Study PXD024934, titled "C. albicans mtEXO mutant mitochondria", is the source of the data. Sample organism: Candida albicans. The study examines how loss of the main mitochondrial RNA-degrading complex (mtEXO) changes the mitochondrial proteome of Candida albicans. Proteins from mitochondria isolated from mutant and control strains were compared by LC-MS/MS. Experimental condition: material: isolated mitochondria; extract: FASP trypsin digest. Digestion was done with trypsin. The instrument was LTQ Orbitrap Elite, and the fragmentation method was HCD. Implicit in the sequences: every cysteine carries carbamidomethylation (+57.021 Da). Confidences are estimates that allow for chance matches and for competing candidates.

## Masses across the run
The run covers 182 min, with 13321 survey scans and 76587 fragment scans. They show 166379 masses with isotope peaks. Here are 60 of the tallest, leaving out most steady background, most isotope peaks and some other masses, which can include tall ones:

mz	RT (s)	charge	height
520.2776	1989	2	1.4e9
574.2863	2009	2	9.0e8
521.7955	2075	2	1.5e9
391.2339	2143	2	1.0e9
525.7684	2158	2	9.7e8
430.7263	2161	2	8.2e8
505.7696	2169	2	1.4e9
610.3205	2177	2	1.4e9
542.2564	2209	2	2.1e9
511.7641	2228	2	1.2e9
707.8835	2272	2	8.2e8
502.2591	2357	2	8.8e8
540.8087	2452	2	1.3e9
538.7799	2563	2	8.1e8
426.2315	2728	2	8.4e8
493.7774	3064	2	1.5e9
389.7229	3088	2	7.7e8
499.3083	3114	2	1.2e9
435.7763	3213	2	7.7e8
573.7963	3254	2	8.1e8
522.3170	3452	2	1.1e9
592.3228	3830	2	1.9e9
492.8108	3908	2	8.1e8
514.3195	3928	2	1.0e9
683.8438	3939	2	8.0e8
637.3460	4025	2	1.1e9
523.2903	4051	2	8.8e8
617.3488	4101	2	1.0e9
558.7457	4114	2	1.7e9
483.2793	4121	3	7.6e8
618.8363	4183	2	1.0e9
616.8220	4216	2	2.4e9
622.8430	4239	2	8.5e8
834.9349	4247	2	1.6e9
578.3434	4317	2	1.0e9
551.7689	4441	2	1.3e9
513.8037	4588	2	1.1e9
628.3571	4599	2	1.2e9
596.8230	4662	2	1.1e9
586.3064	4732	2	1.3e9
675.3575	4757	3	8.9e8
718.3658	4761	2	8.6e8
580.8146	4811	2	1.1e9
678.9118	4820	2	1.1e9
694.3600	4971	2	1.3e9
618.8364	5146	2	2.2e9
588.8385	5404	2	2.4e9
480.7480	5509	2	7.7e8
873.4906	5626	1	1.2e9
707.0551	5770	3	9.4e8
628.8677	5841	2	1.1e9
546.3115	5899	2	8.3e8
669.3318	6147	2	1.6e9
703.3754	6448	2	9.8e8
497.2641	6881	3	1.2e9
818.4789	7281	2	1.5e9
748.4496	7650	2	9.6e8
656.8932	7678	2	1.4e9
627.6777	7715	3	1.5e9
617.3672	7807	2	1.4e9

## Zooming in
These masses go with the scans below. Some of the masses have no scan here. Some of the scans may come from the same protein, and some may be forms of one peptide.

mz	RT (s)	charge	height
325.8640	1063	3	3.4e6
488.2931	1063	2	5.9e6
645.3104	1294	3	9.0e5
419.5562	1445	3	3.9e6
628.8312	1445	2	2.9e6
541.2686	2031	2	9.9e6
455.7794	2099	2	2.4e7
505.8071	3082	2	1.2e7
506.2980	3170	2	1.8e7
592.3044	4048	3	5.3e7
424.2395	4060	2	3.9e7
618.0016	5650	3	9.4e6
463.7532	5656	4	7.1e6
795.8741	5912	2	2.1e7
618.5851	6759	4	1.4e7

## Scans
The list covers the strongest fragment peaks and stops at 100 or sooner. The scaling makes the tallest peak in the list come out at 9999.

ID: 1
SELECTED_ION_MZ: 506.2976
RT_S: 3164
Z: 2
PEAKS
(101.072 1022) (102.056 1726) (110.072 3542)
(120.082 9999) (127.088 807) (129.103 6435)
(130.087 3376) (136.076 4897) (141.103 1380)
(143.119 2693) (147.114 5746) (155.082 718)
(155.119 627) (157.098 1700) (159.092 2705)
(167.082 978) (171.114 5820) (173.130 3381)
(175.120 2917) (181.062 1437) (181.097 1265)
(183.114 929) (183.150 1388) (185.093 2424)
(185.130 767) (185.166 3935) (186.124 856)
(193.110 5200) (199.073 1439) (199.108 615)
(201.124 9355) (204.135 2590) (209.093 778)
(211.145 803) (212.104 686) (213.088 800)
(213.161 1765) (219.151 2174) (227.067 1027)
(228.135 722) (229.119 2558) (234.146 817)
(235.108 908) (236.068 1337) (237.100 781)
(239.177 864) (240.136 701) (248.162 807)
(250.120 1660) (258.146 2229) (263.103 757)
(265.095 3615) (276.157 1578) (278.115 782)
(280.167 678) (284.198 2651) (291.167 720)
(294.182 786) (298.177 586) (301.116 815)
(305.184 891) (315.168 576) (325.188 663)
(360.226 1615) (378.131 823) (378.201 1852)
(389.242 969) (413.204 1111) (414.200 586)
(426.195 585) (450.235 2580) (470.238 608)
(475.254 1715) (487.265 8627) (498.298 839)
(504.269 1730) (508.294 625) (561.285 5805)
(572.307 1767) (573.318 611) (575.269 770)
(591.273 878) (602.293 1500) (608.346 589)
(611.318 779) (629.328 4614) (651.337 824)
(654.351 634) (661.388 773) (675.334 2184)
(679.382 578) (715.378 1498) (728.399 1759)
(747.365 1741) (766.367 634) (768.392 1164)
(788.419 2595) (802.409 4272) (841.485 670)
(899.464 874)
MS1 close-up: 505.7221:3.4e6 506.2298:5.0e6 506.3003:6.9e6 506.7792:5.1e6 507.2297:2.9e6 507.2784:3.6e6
Fragment annotation:
129.103: y1-18
130.087: y1-17
143.119: a2
147.114: y1
171.114: b2
186.124: y2-18
204.135: y2
284.198: b3
315.168: y7^2+
360.226: y4
475.254: y5
572.307: y6
629.328: y7
728.399: y8
841.485: y9
Putative peptide: VALVGPN[Deamidated]GVGK
Certainty: very high, 99%
Alternatives: none close
From: ATP-binding cassette family ATPase (KRE30, Q5A2T2)

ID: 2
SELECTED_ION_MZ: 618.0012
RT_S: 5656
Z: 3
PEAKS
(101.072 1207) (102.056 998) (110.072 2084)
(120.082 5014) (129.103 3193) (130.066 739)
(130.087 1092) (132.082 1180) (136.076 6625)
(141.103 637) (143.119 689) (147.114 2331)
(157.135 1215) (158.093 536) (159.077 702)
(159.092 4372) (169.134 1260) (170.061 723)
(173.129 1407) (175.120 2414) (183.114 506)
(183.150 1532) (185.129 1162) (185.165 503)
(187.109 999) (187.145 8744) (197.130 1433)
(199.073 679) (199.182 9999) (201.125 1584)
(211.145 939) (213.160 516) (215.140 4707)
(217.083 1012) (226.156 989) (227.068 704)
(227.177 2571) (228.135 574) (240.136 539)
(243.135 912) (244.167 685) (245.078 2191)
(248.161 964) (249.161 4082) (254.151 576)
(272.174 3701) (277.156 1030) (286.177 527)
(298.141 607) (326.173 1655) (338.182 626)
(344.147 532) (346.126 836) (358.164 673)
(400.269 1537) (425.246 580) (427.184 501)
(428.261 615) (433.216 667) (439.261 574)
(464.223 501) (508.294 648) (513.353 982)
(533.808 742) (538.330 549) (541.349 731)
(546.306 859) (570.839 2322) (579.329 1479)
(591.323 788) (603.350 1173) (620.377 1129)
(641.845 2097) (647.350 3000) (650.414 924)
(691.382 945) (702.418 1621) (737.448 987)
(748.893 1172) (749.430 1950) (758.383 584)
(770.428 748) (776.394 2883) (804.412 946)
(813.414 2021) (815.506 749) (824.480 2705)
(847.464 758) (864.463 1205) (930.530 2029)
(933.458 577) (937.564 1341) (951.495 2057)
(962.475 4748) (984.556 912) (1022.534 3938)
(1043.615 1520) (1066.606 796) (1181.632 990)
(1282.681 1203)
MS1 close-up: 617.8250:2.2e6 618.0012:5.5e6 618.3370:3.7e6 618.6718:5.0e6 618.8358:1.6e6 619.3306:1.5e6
Fragment annotation:
102.056: immonium E
110.072: immonium H
158.093: y1-17
175.120: y1
199.182: a2
227.177: b2
272.174: y2
338.182: int(SHL)
344.147: int(EDV)
346.126: int(TDE)
358.164: int(IED)
400.269: y3
513.353: y4
533.808: y9^2+
591.323: y10^2+
641.845: y11^2+
650.414: y5
691.382: y12^2+
737.448: y6
748.893: y13^2+
804.412: y14-18^2+
813.414: y14^2+
824.480: y7
937.564: y8
1066.606: y9
1181.632: y10
1282.681: y11
Putative peptide: LIEDVTDELSSHLKPR
Certainty: very high, 99%
Alternatives: none close
From: Translation initiation factor IF-2, mitochondrial (IFM1, Q5A5B3)

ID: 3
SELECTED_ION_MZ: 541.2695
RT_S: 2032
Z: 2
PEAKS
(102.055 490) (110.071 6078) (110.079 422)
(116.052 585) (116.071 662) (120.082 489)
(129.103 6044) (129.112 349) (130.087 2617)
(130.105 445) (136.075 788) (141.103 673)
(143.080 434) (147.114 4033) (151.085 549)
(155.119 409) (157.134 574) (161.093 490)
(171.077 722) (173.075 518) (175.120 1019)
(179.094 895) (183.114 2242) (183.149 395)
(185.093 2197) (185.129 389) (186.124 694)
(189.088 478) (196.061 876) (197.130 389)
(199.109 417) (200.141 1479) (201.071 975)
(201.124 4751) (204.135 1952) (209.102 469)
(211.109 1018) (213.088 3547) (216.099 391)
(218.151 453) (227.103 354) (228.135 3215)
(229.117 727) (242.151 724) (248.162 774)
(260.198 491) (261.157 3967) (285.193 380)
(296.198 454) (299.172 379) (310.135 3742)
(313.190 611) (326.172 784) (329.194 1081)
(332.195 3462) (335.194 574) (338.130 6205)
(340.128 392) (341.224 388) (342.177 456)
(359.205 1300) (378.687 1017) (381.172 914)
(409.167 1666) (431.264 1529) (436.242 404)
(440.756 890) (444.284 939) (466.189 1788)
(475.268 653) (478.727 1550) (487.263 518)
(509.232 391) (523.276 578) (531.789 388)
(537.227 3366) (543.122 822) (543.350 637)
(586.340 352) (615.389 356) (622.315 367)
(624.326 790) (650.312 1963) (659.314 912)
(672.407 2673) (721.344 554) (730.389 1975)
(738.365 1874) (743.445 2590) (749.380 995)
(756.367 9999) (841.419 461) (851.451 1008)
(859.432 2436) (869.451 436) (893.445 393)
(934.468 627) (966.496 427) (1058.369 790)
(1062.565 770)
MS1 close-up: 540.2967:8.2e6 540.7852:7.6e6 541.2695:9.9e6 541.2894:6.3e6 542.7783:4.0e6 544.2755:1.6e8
Fragment annotation:
102.055: immonium E
175.120: y1
185.093: a2
213.088: b2
326.172: b3
329.194: y3
378.687: y7^2+
659.314: y6
756.367: y7
869.451: y8
966.496: y9
Putative peptide: DPIPSNEGPR
Certainty: very high, 99%
Alternatives: none close
From: Translation initiation factor IF-2, mitochondrial (IFM1, Q5A5B3)

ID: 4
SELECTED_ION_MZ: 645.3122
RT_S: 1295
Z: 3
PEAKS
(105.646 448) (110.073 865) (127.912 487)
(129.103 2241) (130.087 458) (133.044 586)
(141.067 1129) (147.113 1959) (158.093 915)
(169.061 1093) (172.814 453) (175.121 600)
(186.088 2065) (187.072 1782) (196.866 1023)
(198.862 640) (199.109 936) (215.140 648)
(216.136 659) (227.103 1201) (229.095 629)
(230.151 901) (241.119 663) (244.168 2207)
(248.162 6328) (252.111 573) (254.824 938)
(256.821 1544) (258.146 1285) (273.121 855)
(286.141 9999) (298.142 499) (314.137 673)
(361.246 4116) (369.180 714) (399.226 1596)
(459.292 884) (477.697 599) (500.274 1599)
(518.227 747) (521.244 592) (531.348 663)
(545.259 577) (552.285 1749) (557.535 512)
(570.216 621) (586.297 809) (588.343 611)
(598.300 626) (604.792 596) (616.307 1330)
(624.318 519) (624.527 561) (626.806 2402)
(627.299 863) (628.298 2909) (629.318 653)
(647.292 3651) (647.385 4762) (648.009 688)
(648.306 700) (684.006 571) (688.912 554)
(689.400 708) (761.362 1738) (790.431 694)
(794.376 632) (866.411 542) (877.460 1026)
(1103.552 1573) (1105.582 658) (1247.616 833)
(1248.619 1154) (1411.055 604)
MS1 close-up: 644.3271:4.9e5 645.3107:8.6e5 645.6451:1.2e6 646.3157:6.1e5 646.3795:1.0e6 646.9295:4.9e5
Fragment annotation:
129.103: y1-18
130.087: y1-17
147.113: y1
158.093: a2
169.061: b2-17
186.088: b2
230.151: y4^2+
244.168: y2
273.121: b3
314.137: int(SPE)
459.292: y4
552.285: y10^2+
588.343: y5
624.318: y12^2+
790.431: y7
866.411: y17-17^2+
877.460: y8
1103.552: y10
1247.616: y12
1248.619: y12 M+1
Putative peptide: ANSSNNVGSPESTTESKPK
Certainty: very high, 99%
Alternatives: none close
From: Translation initiation factor IF-2, mitochondrial (IFM1, Q5A5B3)

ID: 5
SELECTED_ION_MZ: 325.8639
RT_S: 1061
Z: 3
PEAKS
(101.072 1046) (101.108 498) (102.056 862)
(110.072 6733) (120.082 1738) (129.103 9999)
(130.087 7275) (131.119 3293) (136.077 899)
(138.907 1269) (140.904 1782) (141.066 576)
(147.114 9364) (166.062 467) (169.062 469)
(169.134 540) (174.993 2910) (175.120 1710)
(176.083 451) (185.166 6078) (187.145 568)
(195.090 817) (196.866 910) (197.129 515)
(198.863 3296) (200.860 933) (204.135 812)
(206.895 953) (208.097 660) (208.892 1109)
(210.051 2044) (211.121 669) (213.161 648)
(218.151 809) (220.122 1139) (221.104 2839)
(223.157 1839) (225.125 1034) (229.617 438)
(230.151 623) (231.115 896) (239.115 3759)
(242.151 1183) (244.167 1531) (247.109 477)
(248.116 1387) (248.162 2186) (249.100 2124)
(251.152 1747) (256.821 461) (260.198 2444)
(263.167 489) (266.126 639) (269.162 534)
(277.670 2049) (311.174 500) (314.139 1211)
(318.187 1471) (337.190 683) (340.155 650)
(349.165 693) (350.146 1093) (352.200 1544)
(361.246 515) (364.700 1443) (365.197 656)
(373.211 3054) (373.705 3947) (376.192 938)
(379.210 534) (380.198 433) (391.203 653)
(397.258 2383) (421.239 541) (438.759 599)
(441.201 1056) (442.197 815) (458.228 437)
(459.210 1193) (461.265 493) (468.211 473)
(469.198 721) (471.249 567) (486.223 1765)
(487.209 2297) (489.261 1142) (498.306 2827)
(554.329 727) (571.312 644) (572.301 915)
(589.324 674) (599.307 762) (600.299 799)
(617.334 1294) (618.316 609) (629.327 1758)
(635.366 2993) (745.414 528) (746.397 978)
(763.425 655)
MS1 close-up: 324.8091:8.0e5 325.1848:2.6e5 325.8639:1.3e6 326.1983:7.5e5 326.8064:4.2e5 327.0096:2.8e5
Fragment annotation:
101.072: immonium Q
101.108: immonium K
110.072: immonium H
129.103: y1-18
130.087: y1-17
147.114: y1
185.166: a2
213.161: b2
260.198: y2
318.187: y5^2+
352.200: int(THI)
373.211: y6-18^2+
373.705: y6-17^2+
379.210: int(IQH)
397.258: y3
438.759: y7^2+
489.261: int(HTHI)
498.306: y4
635.366: y5
745.414: y6-18
746.397: y6-17
763.425: y6
Putative peptide: VIQHTHIK
Certainty: very high, 99%
Alternatives: none close
From: ATP-binding cassette family ATPase (KRE30, Q5A2T2)

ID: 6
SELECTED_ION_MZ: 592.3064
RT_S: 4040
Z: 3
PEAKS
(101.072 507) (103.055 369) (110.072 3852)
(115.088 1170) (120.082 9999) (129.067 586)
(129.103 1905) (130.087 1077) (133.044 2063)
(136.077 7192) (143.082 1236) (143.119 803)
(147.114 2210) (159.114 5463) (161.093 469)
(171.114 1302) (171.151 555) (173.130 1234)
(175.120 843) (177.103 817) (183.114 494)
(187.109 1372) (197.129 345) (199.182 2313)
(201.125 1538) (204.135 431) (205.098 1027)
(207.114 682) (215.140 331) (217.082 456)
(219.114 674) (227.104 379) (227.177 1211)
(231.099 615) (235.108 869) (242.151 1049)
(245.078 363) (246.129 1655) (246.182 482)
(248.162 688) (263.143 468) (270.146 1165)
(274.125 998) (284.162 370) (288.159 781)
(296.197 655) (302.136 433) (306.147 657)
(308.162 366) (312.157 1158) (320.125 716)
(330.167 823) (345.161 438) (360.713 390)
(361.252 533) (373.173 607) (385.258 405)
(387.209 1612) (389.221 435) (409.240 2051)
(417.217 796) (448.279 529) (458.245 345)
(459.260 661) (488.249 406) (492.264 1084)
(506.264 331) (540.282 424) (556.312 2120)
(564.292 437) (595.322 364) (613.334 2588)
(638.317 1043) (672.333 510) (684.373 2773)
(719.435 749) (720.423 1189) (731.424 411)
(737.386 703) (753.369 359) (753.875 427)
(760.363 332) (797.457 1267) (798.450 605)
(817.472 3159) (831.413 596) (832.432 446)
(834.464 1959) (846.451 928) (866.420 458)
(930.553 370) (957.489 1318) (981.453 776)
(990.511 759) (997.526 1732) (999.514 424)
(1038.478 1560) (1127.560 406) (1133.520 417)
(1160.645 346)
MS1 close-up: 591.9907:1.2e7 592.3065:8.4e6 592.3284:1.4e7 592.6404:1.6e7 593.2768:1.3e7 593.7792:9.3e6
Fragment annotation:
101.072: immonium Q
110.072: immonium H
129.103: y1-18
130.087: y1-17
136.077: immonium Y
143.119: a2
147.114: y1
171.114: b2
248.162: y2
564.292: y10^2+
753.369: y13^2+
753.875: y13^2+ M+1
831.413: y15^2+
990.511: y9
Putative peptide: LGVYSQHSADQLDLTK
Certainty: very high, 99%
Alternatives: none close
From: ATP-binding cassette family ATPase (KRE30, Q5A2T2)
Likely interfering peptide: ILCLAGPPGTGK [z=2] - y2 204.135, b2 227.177, b3 387.209, y5 459.260, y6 556.312, y7 613.334, y8 684.373, y9 797.457, y10 957.489

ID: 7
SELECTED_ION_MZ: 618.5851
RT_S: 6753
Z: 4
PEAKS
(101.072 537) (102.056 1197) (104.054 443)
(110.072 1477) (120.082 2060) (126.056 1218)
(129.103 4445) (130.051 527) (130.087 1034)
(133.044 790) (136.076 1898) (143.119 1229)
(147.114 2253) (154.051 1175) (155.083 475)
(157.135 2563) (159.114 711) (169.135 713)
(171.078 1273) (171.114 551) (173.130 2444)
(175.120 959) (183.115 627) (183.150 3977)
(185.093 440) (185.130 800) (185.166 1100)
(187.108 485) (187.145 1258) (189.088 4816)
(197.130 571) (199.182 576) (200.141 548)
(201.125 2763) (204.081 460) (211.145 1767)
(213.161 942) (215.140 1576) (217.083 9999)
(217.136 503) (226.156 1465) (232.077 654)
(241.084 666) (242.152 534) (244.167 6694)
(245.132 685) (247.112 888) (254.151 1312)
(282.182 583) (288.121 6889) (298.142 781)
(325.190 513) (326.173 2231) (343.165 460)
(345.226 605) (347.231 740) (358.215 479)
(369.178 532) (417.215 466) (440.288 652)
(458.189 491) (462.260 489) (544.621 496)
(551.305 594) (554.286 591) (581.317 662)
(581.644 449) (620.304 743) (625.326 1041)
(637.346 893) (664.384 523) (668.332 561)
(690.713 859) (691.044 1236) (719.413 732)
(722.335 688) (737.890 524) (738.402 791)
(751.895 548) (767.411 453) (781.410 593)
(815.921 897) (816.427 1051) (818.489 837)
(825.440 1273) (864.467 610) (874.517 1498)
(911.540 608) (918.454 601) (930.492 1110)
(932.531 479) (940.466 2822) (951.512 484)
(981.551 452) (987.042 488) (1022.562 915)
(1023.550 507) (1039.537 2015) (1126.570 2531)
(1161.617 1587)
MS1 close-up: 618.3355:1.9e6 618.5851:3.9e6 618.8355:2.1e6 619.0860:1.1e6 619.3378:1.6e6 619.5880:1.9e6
Fragment annotation: none made
Putative peptide: unknown

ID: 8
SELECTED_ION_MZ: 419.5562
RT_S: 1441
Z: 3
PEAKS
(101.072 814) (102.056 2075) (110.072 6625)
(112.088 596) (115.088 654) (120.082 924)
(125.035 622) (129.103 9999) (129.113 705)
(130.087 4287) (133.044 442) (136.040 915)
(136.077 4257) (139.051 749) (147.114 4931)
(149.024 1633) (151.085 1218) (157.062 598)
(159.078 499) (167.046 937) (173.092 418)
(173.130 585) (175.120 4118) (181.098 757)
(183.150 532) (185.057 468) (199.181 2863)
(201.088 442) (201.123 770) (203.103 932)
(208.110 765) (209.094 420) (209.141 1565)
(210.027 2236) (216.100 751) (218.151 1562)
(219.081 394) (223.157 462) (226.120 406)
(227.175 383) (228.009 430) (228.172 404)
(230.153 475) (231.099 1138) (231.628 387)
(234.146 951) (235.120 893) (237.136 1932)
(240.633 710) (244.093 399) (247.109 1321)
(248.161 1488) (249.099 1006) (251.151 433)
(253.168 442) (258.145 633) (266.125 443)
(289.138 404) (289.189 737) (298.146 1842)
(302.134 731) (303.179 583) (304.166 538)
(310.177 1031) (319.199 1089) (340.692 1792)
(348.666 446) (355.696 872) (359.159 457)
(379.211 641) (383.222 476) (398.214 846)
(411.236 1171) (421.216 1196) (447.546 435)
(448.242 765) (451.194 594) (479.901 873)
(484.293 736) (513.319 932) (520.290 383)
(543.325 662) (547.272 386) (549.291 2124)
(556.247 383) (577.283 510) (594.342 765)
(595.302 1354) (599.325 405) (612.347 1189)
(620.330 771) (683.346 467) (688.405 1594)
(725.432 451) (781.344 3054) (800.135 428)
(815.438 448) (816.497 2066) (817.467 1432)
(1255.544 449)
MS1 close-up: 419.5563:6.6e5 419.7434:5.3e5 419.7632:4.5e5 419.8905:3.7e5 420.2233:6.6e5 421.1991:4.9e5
Fragment annotation:
102.056: immonium E
110.072: immonium H
129.103: y1-18
130.087: y1-17
147.114: y1
209.141: a2
230.153: y2-18
231.628: b4-18^2+
237.136: b2
240.633: b4^2+
248.161: y2
289.138: b5-18^2+
298.146: b5^2+
302.134: int(TEA)
319.199: y3
359.159: int(KDD)
448.242: y4
549.291: y5
Putative peptide: HVKDDITEATK
Certainty: very high, 99%
Alternatives: none close
From: Translation initiation factor IF-2, mitochondrial (IFM1, Q5A5B3)

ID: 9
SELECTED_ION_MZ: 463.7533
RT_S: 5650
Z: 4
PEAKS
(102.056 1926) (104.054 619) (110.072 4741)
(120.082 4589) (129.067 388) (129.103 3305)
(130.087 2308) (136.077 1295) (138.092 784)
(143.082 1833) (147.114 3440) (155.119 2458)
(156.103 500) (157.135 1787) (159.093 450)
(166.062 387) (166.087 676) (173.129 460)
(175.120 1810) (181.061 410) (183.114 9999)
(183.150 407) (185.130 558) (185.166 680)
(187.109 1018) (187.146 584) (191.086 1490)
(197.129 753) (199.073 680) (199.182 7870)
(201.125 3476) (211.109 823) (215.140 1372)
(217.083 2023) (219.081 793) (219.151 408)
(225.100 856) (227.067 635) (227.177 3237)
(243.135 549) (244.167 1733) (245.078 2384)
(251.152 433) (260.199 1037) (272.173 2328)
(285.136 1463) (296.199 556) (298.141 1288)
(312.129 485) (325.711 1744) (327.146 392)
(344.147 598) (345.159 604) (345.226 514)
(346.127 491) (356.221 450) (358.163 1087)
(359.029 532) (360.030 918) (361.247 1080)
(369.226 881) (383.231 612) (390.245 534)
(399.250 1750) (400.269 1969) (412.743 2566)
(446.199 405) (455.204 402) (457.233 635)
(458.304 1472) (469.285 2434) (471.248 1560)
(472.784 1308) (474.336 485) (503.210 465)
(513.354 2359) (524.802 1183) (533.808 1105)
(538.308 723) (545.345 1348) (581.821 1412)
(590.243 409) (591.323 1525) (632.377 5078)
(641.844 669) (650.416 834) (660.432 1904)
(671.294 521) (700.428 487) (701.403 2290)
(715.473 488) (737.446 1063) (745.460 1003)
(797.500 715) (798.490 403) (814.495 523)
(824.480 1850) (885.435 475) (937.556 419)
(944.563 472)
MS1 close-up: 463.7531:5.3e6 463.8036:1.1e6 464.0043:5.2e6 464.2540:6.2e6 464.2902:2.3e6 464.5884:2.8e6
The same neutral mass as scan 2, in a different charge state and at about the same time. Shared peaks include that scan's y4, y5, y6, y7, y8, y9^2+, y10^2+ and y11^2+.
Fragment annotation:
102.056: immonium E
110.072: immonium H
175.120: y1
199.182: a2
227.177: b2
272.173: y2
325.711: y5^2+
344.147: int(EDV)
346.127: int(TDE)
356.221: b3
358.163: int(IED)
369.226: y6^2+
400.269: y3
412.743: y7^2+
457.233: int(IEDV)
469.285: y8^2+
471.248: b4
513.354: y4
524.802: y9-18^2+
533.808: y9^2+
591.323: y10^2+
641.844: y11^2+
650.416: y5
737.446: y6
824.480: y7
937.556: y8
Putative peptide: LIEDVTDELSSHLKPR
Certainty: very high, 99%
Alternatives: none close
From: Translation initiation factor IF-2, mitochondrial (IFM1, Q5A5B3)

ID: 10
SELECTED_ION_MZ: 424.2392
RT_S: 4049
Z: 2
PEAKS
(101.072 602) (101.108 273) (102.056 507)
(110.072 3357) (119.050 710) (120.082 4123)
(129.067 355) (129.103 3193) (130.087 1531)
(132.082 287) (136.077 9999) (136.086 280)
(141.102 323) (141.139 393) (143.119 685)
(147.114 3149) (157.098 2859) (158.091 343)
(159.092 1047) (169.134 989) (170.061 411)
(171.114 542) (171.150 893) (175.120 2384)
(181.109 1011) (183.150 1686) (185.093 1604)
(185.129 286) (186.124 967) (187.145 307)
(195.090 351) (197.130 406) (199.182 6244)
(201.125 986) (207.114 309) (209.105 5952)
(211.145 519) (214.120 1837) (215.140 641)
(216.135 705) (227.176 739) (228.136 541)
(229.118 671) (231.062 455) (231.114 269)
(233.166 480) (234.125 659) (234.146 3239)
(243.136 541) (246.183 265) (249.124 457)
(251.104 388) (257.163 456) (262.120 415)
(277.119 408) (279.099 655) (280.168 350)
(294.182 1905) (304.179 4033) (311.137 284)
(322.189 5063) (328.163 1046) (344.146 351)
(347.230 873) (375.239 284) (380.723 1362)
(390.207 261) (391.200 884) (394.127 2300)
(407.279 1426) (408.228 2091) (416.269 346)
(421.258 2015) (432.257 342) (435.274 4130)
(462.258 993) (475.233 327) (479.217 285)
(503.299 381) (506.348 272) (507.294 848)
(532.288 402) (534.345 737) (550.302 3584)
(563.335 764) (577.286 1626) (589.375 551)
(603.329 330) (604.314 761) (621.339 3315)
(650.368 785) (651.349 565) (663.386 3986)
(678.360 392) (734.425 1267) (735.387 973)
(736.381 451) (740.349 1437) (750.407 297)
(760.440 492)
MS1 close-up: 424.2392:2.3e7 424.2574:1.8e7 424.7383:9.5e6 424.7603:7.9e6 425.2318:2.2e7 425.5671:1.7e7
Fragment annotation:
102.056: immonium E
120.082: immonium F
157.098: a2
158.091: y1-17
175.120: y1
185.093: b2
257.163: y2-17
280.168: b3-18
380.723: y6^2+
421.258: y3
532.288: y4-18
550.302: y4
663.386: y5
760.440: y6
Putative peptide: SPLEFVR
Certainty: very high, 98%
Alternatives: none close
From: ATP-binding cassette family ATPase (KRE30, Q5A2T2)
Likely interfering peptide: HALIVYDDLSK [z=3] - y1 147.114, b2 209.105, y2 234.146, b3 322.189, y3 347.230, b4 435.274, y4 462.258, b5 534.345, y5 577.286, y6 740.349

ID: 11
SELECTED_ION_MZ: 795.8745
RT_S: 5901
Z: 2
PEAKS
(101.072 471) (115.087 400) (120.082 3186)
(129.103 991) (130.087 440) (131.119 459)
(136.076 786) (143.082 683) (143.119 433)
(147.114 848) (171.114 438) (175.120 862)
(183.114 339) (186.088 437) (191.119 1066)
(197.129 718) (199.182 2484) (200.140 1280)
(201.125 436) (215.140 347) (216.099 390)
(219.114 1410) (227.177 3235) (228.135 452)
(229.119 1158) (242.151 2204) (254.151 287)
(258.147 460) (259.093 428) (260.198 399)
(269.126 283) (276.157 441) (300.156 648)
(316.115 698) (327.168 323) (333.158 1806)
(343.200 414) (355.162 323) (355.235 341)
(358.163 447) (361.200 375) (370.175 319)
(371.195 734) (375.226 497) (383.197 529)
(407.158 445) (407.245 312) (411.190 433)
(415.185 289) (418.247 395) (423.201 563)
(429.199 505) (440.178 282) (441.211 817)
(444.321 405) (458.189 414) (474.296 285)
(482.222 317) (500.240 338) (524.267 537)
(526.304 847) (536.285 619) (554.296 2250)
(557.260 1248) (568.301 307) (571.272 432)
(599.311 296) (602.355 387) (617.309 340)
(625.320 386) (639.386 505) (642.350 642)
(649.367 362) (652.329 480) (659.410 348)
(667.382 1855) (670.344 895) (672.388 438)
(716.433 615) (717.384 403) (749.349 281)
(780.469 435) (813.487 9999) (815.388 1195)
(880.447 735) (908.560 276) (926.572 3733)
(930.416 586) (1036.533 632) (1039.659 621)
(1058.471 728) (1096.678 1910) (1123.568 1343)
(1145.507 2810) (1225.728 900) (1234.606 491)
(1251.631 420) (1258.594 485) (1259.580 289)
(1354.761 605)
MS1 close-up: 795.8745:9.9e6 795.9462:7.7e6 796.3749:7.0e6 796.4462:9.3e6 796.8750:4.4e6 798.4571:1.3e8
Fragment annotation:
101.072: immonium Q
120.082: immonium F
136.076: immonium Y
175.120: y1
191.119: a2
219.114: b2
333.158: b3
361.200: y2
524.267: y3
652.329: y4
815.388: y5
930.416: y6
1058.471: y7
1145.507: y8
1258.594: y9
Putative peptide: FANISQDYQYWR
Certainty: very high, 99%
Alternatives: none close
From: ATP-binding cassette family ATPase (KRE30, Q5A2T2)
Likely interfering peptide: LLIQSGVYDQVVEK [z=2] - y1 147.114, b2 227.177, y2 276.157, y3 375.226, y4 474.296, y5 602.355, y6 717.384, y7 880.447, y9 1036.533, y10 1123.568, y11 1251.631

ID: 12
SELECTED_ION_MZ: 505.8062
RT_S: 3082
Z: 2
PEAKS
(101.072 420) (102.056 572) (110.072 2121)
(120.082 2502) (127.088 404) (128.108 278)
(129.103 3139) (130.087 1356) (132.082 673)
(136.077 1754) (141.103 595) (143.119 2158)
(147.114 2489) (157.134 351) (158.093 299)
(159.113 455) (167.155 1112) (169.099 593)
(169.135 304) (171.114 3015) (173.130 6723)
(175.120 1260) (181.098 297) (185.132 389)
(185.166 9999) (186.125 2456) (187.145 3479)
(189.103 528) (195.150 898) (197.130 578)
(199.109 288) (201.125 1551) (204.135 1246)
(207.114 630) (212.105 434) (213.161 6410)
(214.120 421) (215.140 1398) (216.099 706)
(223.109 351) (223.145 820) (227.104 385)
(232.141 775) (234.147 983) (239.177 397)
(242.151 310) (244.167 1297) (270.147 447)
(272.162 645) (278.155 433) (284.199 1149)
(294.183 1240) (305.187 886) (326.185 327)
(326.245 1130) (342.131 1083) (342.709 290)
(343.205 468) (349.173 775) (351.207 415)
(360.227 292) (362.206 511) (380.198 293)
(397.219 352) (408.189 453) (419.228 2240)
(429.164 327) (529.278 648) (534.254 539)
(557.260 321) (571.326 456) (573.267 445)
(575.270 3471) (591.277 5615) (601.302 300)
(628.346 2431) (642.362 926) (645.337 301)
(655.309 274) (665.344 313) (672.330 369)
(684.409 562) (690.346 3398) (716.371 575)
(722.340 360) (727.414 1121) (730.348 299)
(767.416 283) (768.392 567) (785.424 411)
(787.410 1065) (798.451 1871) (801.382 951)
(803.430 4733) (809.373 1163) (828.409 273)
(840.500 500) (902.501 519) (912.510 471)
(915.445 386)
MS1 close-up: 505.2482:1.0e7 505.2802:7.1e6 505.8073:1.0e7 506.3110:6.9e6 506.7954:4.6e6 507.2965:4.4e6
Relative to scan 1, the neutral mass is about 0.98 Da lighter. The peaks in common include scan 1's b2, b3, y1, y2 and y4. Moved by the same mass: scan 1's y6 to 571.326, y7 to 628.346, y8 to 727.414, y9 to 840.500.
Fragment annotation:
129.103: y1-18
130.087: y1-17
143.119: a2
147.114: y1
171.114: b2
186.125: y2-18
204.135: y2
284.199: b3
360.227: y4
571.326: y6
628.346: y7
727.414: y8
840.500: y9
Putative peptide: VALVGPNGVGK
Certainty: high, 90%
Alternatives: none close
From: ATP-binding cassette family ATPase (KRE30, Q5A2T2)
Likely interfering peptide: SLSFPEDSK [z=2] - b2 201.125, y2 234.147, y3 349.173, y5 575.270, y6 722.340, y7 809.373

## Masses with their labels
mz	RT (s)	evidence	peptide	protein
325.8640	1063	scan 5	VIQHTHIK	KRE30
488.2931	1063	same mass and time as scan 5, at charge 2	VIQHTHIK	KRE30
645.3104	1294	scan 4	ANSSNNVGSPESTTESKPK	IFM1
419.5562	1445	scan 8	HVKDDITEATK	IFM1
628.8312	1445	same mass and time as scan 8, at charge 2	HVKDDITEATK	IFM1
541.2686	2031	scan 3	DPIPSNEGPR	IFM1
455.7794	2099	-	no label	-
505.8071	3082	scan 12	VALVGPNGVGK	KRE30
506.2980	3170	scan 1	VALVGPN[Deamidated]GVGK	KRE30
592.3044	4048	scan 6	LGVYSQHSADQLDLTK	KRE30
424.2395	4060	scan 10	SPLEFVR	KRE30
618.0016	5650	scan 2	LIEDVTDELSSHLKPR	IFM1
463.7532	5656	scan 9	LIEDVTDELSSHLKPR	IFM1
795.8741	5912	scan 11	FANISQDYQYWR	KRE30
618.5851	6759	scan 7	no label	-

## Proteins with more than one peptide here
- Scans 1, 5, 6, 10, 11 and 12: 5 peptides of ATP-binding cassette family ATPase (KRE30, Q5A2T2). These scans cover residues 423-433, 451-481 and 484-495 of its 609 residues.
- Scans 2, 3, 4, 8 and 9: 4 peptides of Translation initiation factor IF-2, mitochondrial (IFM1, Q5A5B3). These scans cover residues 21-39, 68-77, 649-664 and 725-735 of its 767 residues.